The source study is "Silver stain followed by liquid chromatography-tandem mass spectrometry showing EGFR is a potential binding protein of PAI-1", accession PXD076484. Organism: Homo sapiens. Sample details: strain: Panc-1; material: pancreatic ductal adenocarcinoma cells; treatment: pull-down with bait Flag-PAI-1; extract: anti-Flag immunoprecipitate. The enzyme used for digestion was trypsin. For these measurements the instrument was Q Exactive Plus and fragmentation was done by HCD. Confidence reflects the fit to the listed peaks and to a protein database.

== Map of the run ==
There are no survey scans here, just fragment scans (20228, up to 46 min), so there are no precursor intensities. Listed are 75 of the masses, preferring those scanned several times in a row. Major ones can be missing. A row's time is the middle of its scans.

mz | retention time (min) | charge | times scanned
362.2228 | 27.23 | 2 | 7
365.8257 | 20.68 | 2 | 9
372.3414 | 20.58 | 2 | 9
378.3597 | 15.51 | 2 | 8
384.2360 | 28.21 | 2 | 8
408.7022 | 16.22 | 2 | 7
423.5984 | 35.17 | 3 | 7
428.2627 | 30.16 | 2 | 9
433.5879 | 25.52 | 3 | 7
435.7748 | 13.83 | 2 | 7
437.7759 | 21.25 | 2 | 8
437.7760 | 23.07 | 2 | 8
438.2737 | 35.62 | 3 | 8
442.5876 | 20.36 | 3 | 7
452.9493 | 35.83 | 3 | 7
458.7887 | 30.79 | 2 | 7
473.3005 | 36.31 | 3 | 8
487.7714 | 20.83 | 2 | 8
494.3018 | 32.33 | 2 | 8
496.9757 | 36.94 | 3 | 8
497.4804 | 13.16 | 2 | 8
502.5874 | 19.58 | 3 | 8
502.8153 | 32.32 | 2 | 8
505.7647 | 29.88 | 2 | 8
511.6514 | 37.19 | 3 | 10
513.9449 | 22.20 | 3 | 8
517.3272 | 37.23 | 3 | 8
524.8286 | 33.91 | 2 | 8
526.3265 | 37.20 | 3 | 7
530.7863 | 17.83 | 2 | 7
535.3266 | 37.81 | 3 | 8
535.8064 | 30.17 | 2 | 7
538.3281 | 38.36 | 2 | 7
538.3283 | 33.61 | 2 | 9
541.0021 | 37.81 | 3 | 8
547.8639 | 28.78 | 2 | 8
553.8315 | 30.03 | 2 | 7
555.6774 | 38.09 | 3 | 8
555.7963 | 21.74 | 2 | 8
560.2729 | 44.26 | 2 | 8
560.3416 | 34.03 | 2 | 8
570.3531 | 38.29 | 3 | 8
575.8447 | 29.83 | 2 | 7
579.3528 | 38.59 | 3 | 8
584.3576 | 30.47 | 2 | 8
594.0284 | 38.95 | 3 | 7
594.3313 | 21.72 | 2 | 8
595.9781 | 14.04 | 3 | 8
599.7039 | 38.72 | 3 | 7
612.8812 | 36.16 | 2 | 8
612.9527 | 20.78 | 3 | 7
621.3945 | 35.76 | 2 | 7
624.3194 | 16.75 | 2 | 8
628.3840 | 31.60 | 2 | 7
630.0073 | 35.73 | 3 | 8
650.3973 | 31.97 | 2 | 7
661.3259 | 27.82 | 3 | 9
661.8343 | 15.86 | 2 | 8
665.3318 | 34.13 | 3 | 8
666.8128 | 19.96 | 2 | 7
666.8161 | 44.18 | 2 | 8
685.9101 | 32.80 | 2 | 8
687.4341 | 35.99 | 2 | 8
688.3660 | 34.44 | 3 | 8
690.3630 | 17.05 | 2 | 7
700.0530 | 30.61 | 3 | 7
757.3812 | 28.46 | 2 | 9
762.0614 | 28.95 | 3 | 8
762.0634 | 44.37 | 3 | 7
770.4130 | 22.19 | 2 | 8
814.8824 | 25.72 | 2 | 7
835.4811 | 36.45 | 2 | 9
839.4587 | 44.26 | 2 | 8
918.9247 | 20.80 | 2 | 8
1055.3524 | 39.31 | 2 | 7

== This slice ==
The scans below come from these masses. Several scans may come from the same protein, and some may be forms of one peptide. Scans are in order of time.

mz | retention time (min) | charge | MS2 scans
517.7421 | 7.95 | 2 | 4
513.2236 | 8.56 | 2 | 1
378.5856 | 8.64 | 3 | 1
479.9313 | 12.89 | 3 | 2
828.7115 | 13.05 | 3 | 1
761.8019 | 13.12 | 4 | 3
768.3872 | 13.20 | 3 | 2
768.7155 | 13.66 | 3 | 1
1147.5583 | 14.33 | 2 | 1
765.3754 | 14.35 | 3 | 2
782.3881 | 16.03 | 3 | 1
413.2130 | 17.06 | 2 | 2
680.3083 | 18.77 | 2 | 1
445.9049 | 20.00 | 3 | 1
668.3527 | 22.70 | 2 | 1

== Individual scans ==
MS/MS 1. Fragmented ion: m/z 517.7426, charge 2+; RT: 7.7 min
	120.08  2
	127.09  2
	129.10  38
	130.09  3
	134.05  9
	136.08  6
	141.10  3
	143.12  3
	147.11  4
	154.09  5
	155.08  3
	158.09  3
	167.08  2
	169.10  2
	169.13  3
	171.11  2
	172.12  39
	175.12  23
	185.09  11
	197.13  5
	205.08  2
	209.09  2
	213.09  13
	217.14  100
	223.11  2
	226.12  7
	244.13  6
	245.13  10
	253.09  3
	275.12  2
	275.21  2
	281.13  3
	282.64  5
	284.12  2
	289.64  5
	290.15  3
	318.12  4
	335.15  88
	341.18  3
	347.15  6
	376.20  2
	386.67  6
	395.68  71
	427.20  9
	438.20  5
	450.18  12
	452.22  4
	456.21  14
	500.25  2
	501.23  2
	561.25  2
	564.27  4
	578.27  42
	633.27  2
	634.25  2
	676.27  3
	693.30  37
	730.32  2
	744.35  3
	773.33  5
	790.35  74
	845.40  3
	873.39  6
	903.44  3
Ion assignments: 175.12 y1 +R, 335.15 y2 +C[Carbamidomethyl], 450.18 y3 +D, 578.27 y4 +K, 289.64 y4++, 693.30 y5 +D, 347.15 y5++, 790.35 y6 +P, 395.68 y6++, 903.44 y7 +L, 452.22 y7++, 245.13 b2 +ML, 158.09 y1-NH3, 318.12 y2-NH3, 561.25 y4-NH3, 281.13 y4-NH3++, 676.27 y5-NH3, 773.33 y6-NH3, 386.67 y6-H2O++, 217.14 a2, 185.09 internal PD-CO, 213.09 internal PD, 244.13 internal DK, 341.18 internal PDK, 456.21 internal PDKD
Likeliest peptide: MLPDKDC[Carbamidomethyl]R - 0.99
Source protein: Cofilin-1 (CFL1, P23528)

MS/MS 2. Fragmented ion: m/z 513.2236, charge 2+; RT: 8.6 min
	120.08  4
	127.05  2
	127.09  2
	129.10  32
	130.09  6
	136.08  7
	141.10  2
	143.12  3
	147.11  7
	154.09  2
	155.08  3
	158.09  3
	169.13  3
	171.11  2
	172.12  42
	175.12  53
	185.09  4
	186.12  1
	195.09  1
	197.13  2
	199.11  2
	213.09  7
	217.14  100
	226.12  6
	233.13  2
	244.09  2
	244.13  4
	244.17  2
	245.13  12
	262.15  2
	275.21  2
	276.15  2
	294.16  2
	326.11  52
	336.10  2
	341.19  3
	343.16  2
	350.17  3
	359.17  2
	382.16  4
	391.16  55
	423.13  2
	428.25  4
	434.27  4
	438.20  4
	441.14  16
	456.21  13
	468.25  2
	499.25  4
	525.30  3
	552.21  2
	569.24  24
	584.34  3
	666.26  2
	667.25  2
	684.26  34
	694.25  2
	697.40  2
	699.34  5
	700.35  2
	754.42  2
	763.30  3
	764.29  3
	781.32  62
Against scan 1, this peptide measures about 9.04 Da lighter. Shared peaks include scan 1's b2 and y1. Moved by the same mass: scan 1's y2 to 326.11, y3 to 441.14, y4 to 569.24, y5 to 684.26, y6 to 781.32.
Ion assignments: 175.12 y1 +R, 326.11 y2 +C[Trioxidation], 441.14 y3 +D, 569.24 y4 +K, 684.26 y5 +D, 781.32 y6 +P, 391.16 y6++, 245.13 b2 +ML, 158.09 y1-NH3, 423.13 y3-H2O, 552.21 y4-NH3, 666.26 y5-H2O, 763.30 y6-H2O, 764.29 y6-NH3, 382.16 y6-H2O++, 217.14 a2, 185.09 internal PD-CO, 213.09 internal PD, 244.13 internal DK, 456.21 internal PDKD
Likeliest peptide: MLPDKDC[Trioxidation]R - 0.90
Source protein: Cofilin-1 (CFL1, P23528)

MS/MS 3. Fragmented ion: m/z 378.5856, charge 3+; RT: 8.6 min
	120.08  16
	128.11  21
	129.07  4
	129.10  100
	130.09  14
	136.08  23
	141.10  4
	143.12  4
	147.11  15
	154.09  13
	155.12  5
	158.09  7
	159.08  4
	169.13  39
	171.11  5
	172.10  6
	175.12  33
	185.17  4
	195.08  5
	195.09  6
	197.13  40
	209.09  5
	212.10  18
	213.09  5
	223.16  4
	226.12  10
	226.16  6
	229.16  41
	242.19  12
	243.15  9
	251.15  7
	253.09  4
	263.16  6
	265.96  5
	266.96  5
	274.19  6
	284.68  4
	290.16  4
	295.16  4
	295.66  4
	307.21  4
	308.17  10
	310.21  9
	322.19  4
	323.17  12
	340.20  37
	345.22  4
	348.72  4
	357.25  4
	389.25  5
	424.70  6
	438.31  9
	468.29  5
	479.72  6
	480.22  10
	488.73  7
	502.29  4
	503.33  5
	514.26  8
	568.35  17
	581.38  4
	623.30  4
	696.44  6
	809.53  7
Ion assignments: 229.16 y2 +PL, 357.25 y3 +K, 568.35 y5 +PN, 284.68 y5++, 696.44 y6 +K, 348.72 y6++, 809.53 y7 +L, 503.33 y9++ +PV, 226.16 b2 +KP, 438.31 b4 +VL, 389.25 b7++ +KPN, 307.21 b3-H2O
Likeliest peptide: KPVLKPNKPL - 0.99
Source protein: Small ribosomal subunit protein mS37 (CHCHD1, Q96BP2)

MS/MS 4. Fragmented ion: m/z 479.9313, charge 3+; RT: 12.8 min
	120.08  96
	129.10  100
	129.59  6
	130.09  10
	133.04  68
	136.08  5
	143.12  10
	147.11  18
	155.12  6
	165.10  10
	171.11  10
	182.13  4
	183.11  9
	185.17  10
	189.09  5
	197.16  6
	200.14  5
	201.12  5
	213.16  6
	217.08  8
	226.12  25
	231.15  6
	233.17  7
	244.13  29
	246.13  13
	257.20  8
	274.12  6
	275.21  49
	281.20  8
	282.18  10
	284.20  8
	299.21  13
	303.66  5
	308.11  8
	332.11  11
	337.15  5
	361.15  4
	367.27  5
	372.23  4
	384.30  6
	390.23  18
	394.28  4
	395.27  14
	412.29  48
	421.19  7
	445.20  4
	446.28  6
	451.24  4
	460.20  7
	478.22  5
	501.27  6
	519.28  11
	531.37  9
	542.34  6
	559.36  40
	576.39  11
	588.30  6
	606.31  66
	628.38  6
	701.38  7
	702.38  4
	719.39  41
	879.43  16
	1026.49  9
Ion assignments: 147.11 y1 +K, 275.21 y2 +K, 390.23 y3 +D, 519.28 y4 +E, 606.31 y5 +S, 303.66 y5++, 879.43 y7 +C[Carbamidomethyl]L, 1026.49 y8 +F, 200.14 b2 +KA, 299.21 b3 +V, 412.29 b4 +L, 559.36 b5 +F, 719.39 b6 +C[Carbamidomethyl], 129.10 y1-H2O, 130.09 y1-NH3, 257.20 y2-H2O, 129.59 y2-NH3++, 372.23 y3-H2O, 501.27 y4-H2O, 588.30 y5-H2O, 182.13 b2-H2O, 183.11 b2-NH3, 281.20 b3-H2O, 282.18 b3-NH3, 394.28 b4-H2O, 395.27 b4-NH3, 542.34 b5-NH3, 701.38 b6-H2O, 384.30 a4, 531.37 a5, 143.12 internal AV-CO, 171.11 internal AV, 185.17 internal VL-CO, 189.09 internal SE-CO, 201.12 internal LS, 213.16 internal VL, 217.08 internal SE, 244.13 internal DK, 246.13 internal C[Carbamidomethyl]L-CO, 274.12 internal C[Carbamidomethyl]L, 284.20 internal AVL, 308.11 internal FC[Carbamidomethyl], 332.11 internal SED, 361.15 internal C[Carbamidomethyl]LS, 421.19 internal LFC[Carbamidomethyl], 445.20 internal LSED, 460.20 internal SEDK, 120.08 imm F, 133.04 imm C(cam)
Likeliest peptide: KAVLFC[Carbamidomethyl]LSEDKK - 0.99
Source protein: Cofilin-1 (CFL1, P23528)

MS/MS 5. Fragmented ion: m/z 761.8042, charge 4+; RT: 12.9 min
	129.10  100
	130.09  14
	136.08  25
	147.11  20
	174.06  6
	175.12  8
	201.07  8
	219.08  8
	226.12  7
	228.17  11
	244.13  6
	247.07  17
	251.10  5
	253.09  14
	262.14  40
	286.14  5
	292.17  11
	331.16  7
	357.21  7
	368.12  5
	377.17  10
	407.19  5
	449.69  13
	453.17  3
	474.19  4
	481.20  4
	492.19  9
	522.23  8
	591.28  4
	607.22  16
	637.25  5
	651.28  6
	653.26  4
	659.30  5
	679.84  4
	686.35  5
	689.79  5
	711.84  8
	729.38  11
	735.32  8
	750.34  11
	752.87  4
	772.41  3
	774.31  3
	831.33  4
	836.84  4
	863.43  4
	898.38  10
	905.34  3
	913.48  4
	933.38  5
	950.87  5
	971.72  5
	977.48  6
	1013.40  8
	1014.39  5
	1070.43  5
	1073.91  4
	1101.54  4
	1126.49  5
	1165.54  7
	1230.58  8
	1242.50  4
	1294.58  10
Ion assignments: -
Likeliest peptide: no peptide assigned
Seems to contain ions of: VKEGMNIVEAM[Oxidation]ER/2 at m/z 761.37, with 175.12 y1, 228.17 b2, 357.21 b3, 651.28 y5, 750.34 y6, 863.43 y7, 977.48 y8, 1165.54 y10, 1294.58 y11

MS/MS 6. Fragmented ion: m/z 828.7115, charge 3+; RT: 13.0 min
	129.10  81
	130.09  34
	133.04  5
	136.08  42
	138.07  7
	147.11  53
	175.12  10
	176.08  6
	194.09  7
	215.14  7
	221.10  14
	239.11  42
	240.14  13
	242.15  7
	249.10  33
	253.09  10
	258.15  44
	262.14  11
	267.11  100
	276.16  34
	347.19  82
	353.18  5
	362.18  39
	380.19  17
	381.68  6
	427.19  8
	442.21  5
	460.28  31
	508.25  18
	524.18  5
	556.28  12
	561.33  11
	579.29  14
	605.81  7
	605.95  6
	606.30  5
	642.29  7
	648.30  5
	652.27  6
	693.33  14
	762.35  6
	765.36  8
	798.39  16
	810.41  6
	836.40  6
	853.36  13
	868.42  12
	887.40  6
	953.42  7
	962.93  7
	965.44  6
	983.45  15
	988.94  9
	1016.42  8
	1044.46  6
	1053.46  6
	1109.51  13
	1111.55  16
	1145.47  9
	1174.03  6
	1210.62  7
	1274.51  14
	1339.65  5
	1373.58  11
Ion assignments: 147.11 y1 +K, 276.16 y2 +E, 347.19 y3 +A, 460.28 y4 +L, 561.33 y5 +T, 868.42 y7 +RC[Trioxidation], 983.45 y8 +D, 1111.55 y9 +K, 556.28 y9++, 1210.62 y10 +V, 605.81 y10++, 1339.65 y11 +E, 953.42 y15++, 988.94 y16++ +A, 1109.51 y18++ +LQ, 1174.03 y19++ +E, 267.11 b2 +HE, 380.19 b3 +L, 508.25 b4 +Q, 579.29 b5 +A, 693.33 b6 +N, 853.36 b7 +C[Carbamidomethyl], 427.19 b7++, 1016.42 b8 +Y, 1145.47 b9 +E, 1274.51 b10 +E, 1373.58 b11 +V, 129.10 y1-H2O, 130.09 y1-NH3, 258.15 y2-H2O, 965.44 y8-H2O, 887.40 y14-H2O++, 1044.46 y17-NH3++, 249.10 b2-H2O, 362.18 b3-H2O, 239.11 a2, 215.14 internal TL, 242.15 internal LQ, 524.18 internal DRC[Trioxidation]T, 133.04 imm C(cam), 136.08 imm Y
Likeliest peptide: HELQANC[Carbamidomethyl]YEEVKDRC[Trioxidation]TLAEK - 0.85
Source protein: Cofilin-1 (CFL1, P23528)

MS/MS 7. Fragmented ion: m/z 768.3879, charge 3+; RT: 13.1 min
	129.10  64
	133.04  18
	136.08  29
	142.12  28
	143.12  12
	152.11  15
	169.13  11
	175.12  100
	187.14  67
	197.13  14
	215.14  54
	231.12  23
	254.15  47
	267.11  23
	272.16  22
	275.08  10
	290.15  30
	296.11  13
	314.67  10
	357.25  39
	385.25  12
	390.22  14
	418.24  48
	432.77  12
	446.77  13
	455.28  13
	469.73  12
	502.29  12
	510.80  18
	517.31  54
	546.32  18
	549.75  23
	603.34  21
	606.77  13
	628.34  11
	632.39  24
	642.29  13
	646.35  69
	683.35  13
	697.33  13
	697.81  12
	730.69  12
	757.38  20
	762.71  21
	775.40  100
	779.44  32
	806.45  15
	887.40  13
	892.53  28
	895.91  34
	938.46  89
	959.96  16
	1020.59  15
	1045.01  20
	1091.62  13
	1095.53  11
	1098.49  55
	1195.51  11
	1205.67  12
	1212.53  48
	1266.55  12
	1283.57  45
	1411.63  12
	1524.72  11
Ion assignments: 175.12 y1 +R, 290.15 y2 +D, 418.24 y3 +K, 517.31 y4 +V, 646.35 y5 +E, 775.40 y6 +E, 938.46 y7 +Y, 469.73 y7++, 1098.49 y8 +C[Carbamidomethyl], 549.75 y8++, 1212.53 y9 +N, 606.77 y9++, 1283.57 y10 +A, 642.29 y10++, 1411.63 y11 +Q, 1524.72 y12 +L, 895.91 y14++ +HE, 959.96 y15++ +K, 1045.01 y17++ +GI, 1095.53 y18++ +T, 730.69 y18+++, 215.14 b2 +LT, 272.16 b3 +G, 385.25 b4 +I, 779.44 b7 +KHE, 390.22 b7++, 892.53 b8 +L, 446.77 b8++, 1020.59 b9 +Q, 510.80 b9++, 1091.62 b10 +A, 546.32 b10++, 1205.67 b11 +N, 603.34 b11++, 683.35 b12++ +C[Carbamidomethyl], 628.34 y5-H2O, 314.67 y5-H2O++, 757.38 y6-H2O, 1195.51 y9-NH3, 1266.55 y10-NH3, 697.81 y11-NH3++, 887.40 y14-NH3++, 197.13 b2-H2O, 254.15 b3-H2O, 632.39 b6-H2O, 502.29 b9-NH3++, 187.14 a2, 357.25 a4, 762.71 p-NH3+++, 267.11 internal HE, 275.08 internal NC[Carbamidomethyl], 133.04 imm C(cam), 136.08 imm Y
Likeliest peptide: LTGIKHELQANC[Carbamidomethyl]YEEVKDR - 0.99
Source protein: Cofilin-1 (CFL1, P23528)

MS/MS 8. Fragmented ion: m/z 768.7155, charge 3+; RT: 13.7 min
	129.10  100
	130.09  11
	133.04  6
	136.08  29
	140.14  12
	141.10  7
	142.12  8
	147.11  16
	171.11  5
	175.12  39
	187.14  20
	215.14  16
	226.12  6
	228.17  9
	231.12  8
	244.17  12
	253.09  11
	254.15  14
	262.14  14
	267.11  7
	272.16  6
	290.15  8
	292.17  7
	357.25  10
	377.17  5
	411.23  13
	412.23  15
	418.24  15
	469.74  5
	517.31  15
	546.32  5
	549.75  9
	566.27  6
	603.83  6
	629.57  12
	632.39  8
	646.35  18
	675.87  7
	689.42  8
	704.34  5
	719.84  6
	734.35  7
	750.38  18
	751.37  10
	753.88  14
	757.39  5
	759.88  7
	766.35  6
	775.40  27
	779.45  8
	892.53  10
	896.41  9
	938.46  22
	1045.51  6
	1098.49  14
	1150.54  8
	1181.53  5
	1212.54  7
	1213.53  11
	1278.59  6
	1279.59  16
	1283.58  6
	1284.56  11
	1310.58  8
Compared with scan 7, this peptide measures about 0.98 Da heavier. The peaks in common include that scan's y3, y4, y5, y6, y7, y7++, y8 and y8++. Moved by the same mass, divided by the ion's charge: scan 7's b11++ to 603.83, y9 to 1213.53, y10 to 1284.56, y14++ to 896.41, y17++ to 1045.51.
Ion assignments: 175.12 y1 +R, 290.15 y2 +D, 418.24 y3 +K, 517.31 y4 +V, 646.35 y5 +E, 775.40 y6 +E, 938.46 y7 +Y, 469.74 y7++, 1098.49 y8 +C[Carbamidomethyl], 549.75 y8++, 1213.53 y9 +N[Deamidated], 1284.56 y10 +A, 896.41 y14++, 1045.51 y17++ +GIK, 215.14 b2 +LT, 272.16 b3 +G, 779.45 b7, 892.53 b8 +L, 546.32 b10++ +QA, 603.83 b11++ +N[Deamidated], 757.39 y6-H2O, 254.15 b3-H2O, 632.39 b6-H2O, 187.14 a2, 244.17 a3, 171.11 internal GI, 228.17 internal VK, 267.11 internal HE, 133.04 imm C(cam), 136.08 imm Y
Likeliest peptide: LTGIKHELQAN[Deamidated]C[Carbamidomethyl]YEEVKDR - 0.95
Source protein: Cofilin-1 (CFL1, P23528)

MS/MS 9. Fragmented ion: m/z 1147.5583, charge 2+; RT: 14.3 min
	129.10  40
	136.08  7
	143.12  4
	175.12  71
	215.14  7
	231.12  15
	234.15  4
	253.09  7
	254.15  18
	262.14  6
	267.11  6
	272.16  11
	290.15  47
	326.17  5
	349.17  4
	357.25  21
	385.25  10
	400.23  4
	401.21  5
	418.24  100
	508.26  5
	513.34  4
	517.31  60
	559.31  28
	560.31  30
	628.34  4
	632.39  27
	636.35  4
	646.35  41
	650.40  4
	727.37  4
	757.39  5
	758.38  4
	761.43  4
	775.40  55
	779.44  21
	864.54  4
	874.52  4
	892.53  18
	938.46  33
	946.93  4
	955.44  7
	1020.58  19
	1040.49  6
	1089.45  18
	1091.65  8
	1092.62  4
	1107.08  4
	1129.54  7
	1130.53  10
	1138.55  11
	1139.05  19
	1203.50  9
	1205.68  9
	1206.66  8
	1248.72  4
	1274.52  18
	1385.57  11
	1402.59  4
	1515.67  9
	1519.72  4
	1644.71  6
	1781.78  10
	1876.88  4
Relative to scan 7, the neutral mass is about 9.04 Da lighter. The peaks in common include that scan's b9, y1, y2, y3, y4, y5, y6 and y7. Shifted by that mass, divided by the ion's charge: scan 7's y8 to 1089.45, y9 to 1203.50, y11 to 1402.59, y12 to 1515.67, y15++ to 955.44.
Ion assignments: 175.12 y1 +R, 290.15 y2 +D, 418.24 y3 +K, 517.31 y4 +V, 646.35 y5 +E, 775.40 y6 +E, 938.46 y7 +Y, 1089.45 y8 +C[Trioxidation], 1203.50 y9 +N, 1402.59 y11 +QA, 1515.67 y12 +L, 1644.71 y13 +E, 1781.78 y14 +H, 955.44 y15++ +K, 1040.49 y17++ +GI, 215.14 b2 +LT, 272.16 b3 +G, 385.25 b4 +I, 513.34 b5 +K, 650.40 b6 +H, 779.44 b7 +E, 892.53 b8 +L, 1020.58 b9 +Q, 1519.72 b13, 1876.88 b16 +EEV, 400.23 y3-H2O, 401.21 y3-NH3, 628.34 y5-H2O, 757.39 y6-H2O, 758.38 y6-NH3, 1385.57 y11-NH3, 946.93 y15-NH3++, 254.15 b3-H2O, 632.39 b6-H2O, 761.43 b7-H2O, 874.52 b8-H2O, 357.25 a4, 864.54 a8, 1138.55 p-H2O++, 1139.05 p-NH3++, 267.11 internal HE, 136.08 imm Y
Likeliest peptide: LTGIKHELQANC[Trioxidation]YEEVKDR - 0.90
Source protein: Cofilin-1 (CFL1, P23528)

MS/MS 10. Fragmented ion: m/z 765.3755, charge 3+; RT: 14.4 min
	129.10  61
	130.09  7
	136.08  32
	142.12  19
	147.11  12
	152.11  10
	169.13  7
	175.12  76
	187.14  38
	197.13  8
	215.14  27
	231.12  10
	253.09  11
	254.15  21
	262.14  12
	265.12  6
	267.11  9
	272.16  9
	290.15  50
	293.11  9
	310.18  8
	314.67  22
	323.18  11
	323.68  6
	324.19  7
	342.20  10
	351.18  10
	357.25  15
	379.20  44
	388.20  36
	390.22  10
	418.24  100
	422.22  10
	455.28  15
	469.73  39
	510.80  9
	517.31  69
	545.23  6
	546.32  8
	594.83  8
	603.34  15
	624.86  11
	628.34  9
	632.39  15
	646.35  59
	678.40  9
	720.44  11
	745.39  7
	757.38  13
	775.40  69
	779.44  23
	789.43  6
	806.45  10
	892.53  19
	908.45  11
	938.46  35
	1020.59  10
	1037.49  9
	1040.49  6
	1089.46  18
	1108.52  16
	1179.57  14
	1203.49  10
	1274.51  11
Same neutral mass as scan 9, in a different charge state and at about the same time. Shared peaks include scan 9's y3, y4, y5, y6, y7, y8, y9 and y17++.
Ion assignments: 175.12 y1 +R, 290.15 y2 +D, 418.24 y3 +K, 517.31 y4 +V, 646.35 y5 +E, 323.68 y5++, 775.40 y6 +E, 388.20 y6++, 938.46 y7 +Y, 469.73 y7++, 1089.46 y8 +C[Trioxidation], 545.23 y8++, 1203.49 y9 +N, 1040.49 y17++, 215.14 b2 +LT, 272.16 b3 +G, 779.44 b7, 390.22 b7++, 892.53 b8 +L, 1020.59 b9 +Q, 510.80 b9++, 546.32 b10++ +A, 603.34 b11++ +N, 628.34 y5-H2O, 314.67 y5-H2O++, 757.38 y6-H2O, 379.20 y6-H2O++, 197.13 b2-H2O, 254.15 b3-H2O, 632.39 b6-H2O, 594.83 b11-NH3++, 187.14 a2, 265.12 internal YE-CO, 267.11 internal HE, 293.11 internal YE, 136.08 imm Y
Likeliest peptide: LTGIKHELQANC[Trioxidation]YEEVKDR - 0.90
Source protein: Cofilin-1 (CFL1, P23528)

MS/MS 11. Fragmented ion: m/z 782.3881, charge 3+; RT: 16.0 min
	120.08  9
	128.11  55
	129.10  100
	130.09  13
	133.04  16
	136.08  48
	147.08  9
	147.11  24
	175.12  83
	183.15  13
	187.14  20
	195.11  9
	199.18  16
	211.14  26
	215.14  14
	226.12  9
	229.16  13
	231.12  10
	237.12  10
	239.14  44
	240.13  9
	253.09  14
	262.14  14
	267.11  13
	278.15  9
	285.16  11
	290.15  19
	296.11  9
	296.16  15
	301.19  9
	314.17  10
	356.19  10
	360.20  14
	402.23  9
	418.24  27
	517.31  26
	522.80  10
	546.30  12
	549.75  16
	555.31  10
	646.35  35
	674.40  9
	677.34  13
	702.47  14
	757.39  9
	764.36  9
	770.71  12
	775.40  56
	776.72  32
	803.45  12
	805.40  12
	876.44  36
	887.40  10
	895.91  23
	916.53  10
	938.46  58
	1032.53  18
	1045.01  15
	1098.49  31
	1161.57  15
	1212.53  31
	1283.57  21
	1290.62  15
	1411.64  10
Against scan 7, the neutral mass is about 42.00 Da heavier. The peaks in common include that scan's y7, y8, y8++, y9, y10, y11, y14++ and y17++.
Ion assignments: 175.12 y1 +R, 290.15 y2 +D, 418.24 y3 +K, 517.31 y4 +V, 646.35 y5 +E, 775.40 y6 +E, 938.46 y7 +Y, 1098.49 y8 +C[Carbamidomethyl], 549.75 y8++, 1212.53 y9 +N, 1283.57 y10 +A, 1411.64 y11 +Q, 895.91 y14++ +HEL, 1045.01 y17++ +GIK, 314.17 b3 +[Acetyl]-LTG, 757.39 y6-H2O, 887.40 y14-NH3++, 239.14 b2-H2O, 296.16 b3-H2O, 674.40 b6-H2O, 803.45 b7-H2O, 402.23 b7-H2O++, 916.53 b8-H2O, 522.80 b9-H2O++, 128.11 a1, 229.16 a2, 776.72 p-NH3+++, 267.11 internal HE, 133.04 imm C(cam), 136.08 imm Y
Likeliest peptide: [Acetyl]-LTGIKHELQANC[Carbamidomethyl]YEEVKDR - 0.90
Source protein: Cofilin-1 (CFL1, P23528)

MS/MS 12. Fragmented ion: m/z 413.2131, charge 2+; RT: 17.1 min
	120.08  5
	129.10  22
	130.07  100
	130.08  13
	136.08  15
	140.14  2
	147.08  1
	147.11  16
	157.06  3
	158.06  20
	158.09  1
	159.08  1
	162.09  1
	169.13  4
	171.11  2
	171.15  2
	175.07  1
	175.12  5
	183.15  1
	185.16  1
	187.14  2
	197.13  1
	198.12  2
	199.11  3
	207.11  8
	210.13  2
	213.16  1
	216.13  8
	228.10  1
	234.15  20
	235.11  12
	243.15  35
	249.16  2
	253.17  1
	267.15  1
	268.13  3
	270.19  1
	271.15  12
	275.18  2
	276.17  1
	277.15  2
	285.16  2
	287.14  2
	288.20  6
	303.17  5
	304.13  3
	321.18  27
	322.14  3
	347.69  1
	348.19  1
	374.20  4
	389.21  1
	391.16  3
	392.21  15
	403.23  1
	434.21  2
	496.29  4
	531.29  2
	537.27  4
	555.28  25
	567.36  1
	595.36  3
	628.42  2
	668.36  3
Ion assignments: 147.11 y1 +K, 234.15 y2 +S, 321.18 y3 +S, 392.21 y4 +A, 555.28 y5 +Y, 668.36 y6 +I, 158.06 b1 +[Delta:H(2)C(2)]-M, 271.15 b2 +I, 434.21 b3 +Y, 129.10 y1-H2O, 130.08 y1-NH3, 216.13 y2-H2O, 303.17 y3-H2O, 374.20 y4-H2O, 537.27 y5-H2O, 130.07 a1, 243.15 a2, 147.08 internal SS-CO, 157.06 internal SS-H2O, 159.08 internal AS, 175.07 internal SS, 207.11 internal YA-CO, 235.11 internal YA, 249.16 internal IY-CO, 277.15 internal IY, 304.13 internal YAS-H2O, 322.14 internal YAS, 348.19 internal IYA, 136.08 imm Y
Likeliest peptide: [Delta:H(2)C(2)]-MIYASSK - 0.90
Source protein: Cofilin-1 (CFL1, P23528) (or a close relative)

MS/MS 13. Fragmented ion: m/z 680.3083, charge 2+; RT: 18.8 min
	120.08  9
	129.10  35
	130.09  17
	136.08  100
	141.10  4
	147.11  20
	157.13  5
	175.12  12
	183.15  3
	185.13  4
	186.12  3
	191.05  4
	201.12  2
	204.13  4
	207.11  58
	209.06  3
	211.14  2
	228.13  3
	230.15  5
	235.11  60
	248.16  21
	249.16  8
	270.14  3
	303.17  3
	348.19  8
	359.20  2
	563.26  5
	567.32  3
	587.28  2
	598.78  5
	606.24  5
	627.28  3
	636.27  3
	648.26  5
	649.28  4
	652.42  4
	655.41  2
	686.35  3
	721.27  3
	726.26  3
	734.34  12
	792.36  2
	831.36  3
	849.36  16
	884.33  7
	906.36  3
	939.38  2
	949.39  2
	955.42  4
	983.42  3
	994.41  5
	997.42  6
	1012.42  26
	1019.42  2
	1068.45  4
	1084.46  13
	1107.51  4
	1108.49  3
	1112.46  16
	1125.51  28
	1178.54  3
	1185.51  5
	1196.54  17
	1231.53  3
Ion assignments: 147.11 y1 +K, 248.16 y2 +T, 849.36 y7, 1012.42 y8 +Y, 1125.51 y9 +L, 563.26 y9++, 1196.54 y10 +A, 598.78 y10++, 235.11 b2 +YA, 348.19 b3 +L, 648.26 b5 +YD[Cation:Na], 983.42 b8 +ATY, 1112.46 b9 +E, 129.10 y1-H2O, 130.09 y1-NH3, 230.15 y2-H2O, 831.36 y7-H2O, 994.41 y8-H2O, 1107.51 y9-H2O, 1108.49 y9-NH3, 1178.54 y10-H2O, 207.11 a2, 955.42 a8, 1084.46 a9, 157.13 internal AL-CO, 185.13 internal AL, 209.06 internal D[Cation:Na]A, 136.08 imm Y
Likeliest peptide: YALYDATYETK with a sodium ion in place of a proton (+21.982 Da); the site is not settled - 0.90
Source protein: Cofilin-1 (CFL1, P23528) (or a close relative)

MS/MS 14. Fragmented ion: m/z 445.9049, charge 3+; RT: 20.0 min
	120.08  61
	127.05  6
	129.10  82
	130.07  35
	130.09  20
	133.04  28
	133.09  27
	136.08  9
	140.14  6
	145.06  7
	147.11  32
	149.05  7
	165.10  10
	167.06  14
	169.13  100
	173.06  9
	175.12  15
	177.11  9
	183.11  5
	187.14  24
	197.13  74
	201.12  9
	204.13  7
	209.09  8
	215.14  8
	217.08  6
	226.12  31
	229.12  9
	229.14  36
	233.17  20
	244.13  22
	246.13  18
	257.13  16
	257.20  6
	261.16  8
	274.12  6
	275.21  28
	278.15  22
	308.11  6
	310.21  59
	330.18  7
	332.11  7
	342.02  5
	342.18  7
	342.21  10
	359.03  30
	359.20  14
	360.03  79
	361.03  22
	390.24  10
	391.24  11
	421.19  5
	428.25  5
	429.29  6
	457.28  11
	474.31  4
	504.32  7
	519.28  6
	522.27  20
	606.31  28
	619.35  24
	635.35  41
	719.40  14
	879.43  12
Relative to scan 4, the neutral mass is about 102.08 Da lighter. Recurring here: scan 4's y1, y2, y3, y4, y5 and y7. Moved by the same mass: that scan's b3 to 197.13 (b2 here), b4 to 310.21 (b3 here), b5 to 457.28 (b4 here).
Ion assignments: 147.11 y1 +K, 275.21 y2 +K, 390.24 y3 +D, 519.28 y4 +E, 606.31 y5 +S, 719.40 y6 +L, 879.43 y7 +C[Carbamidomethyl], 197.13 b2 +[Delta:H(2)C(2)]-AV, 310.21 b3 +L, 457.28 b4 +F, 129.10 y1-H2O, 130.09 y1-NH3, 257.20 y2-H2O, 169.13 a2, 332.11 internal SED, 421.19 internal LFC[Carbamidomethyl], 120.08 imm F, 133.04 imm C(cam)
Likeliest peptide: [Delta:H(2)C(2)]-AVLFC[Carbamidomethyl]LSEDKK - 0.85
Source protein: Cofilin-1 (CFL1, P23528)

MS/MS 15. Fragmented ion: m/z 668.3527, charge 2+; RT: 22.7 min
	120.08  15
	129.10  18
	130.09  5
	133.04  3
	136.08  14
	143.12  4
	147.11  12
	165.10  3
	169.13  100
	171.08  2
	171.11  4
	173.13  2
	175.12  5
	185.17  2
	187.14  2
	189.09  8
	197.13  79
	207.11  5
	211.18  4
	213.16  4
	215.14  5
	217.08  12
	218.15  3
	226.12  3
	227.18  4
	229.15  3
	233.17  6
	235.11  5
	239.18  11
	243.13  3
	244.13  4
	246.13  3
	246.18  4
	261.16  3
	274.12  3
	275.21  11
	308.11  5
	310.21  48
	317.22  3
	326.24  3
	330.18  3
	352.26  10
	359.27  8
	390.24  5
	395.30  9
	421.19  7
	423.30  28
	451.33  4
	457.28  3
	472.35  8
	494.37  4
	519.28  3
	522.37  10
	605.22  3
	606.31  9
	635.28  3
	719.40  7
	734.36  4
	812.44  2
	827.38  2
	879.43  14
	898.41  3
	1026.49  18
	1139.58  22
Same neutral mass as scan 14, in a different charge state, but 3 min later. The peaks in common include that scan's b4, y1, y2, y3, y4, y5, y6 and y7.
Ion assignments: 147.11 y1 +K, 275.21 y2 +K, 390.24 y3 +D, 519.28 y4 +E, 606.31 y5 +S, 719.40 y6 +L, 879.43 y7 +C[Carbamidomethyl], 1026.49 y8 +F, 1139.58 y9 +L, 197.13 b2 +[Delta:H(2)C(2)]-AV, 310.21 b3 +L, 457.28 b4 +F, 129.10 y1-H2O, 130.09 y1-NH3, 169.13 a2, 185.17 internal VL-CO, 189.09 internal SE-CO, 213.16 internal VL, 217.08 internal SE, 233.17 internal LF-CO, 244.13 internal DK, 246.13 internal C[Carbamidomethyl]L-CO, 261.16 internal LF, 274.12 internal C[Carbamidomethyl]L, 308.11 internal FC[Carbamidomethyl], 421.19 internal LFC[Carbamidomethyl], 120.08 imm F, 133.04 imm C(cam)
Likeliest peptide: [Delta:H(2)C(2)]-AVLFC[Carbamidomethyl]LSEDKK - 0.85
Source protein: Cofilin-1 (CFL1, P23528)

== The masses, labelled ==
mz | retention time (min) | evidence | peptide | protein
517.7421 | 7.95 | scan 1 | MLPDKDC[Carbamidomethyl]R | CFL1
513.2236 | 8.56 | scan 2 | MLPDKDC[Trioxidation]R | CFL1
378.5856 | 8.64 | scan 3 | KPVLKPNKPL | CHCHD1
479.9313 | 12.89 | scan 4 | KAVLFC[Carbamidomethyl]LSEDKK | CFL1
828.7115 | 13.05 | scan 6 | HELQANC[Carbamidomethyl]YEEVKDRC[Trioxidation]TLAEK | CFL1
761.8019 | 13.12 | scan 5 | unassigned | -
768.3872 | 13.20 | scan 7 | LTGIKHELQANC[Carbamidomethyl]YEEVKDR | CFL1
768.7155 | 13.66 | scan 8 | LTGIKHELQAN[Deamidated]C[Carbamidomethyl]YEEVKDR | CFL1
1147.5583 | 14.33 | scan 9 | LTGIKHELQANC[Trioxidation]YEEVKDR | CFL1
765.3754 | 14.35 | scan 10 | LTGIKHELQANC[Trioxidation]YEEVKDR | CFL1
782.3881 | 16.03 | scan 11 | [Acetyl]-LTGIKHELQANC[Carbamidomethyl]YEEVKDR | CFL1
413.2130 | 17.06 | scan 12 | [Delta:H(2)C(2)]-MIYASSK | CFL1 (or a close relative)
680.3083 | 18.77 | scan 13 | YALYDATYETK + a sodium ion in place of a proton (+21.982 Da) (site open) | CFL1 (or a close relative)
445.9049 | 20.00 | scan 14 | [Delta:H(2)C(2)]-AVLFC[Carbamidomethyl]LSEDKK | CFL1
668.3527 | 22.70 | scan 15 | [Delta:H(2)C(2)]-AVLFC[Carbamidomethyl]LSEDKK | CFL1

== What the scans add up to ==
- Scans 1, 2, 4, 6, 7, 8, 9, 10, 11, 12, 13, 14 and 15: 7 peptides of Cofilin-1 (CFL1, P23528). These scans cover residues 34-45, 74-92, 115-121 and 128-152 of its 166 residues. 2 of the peptides could also come from a close relative.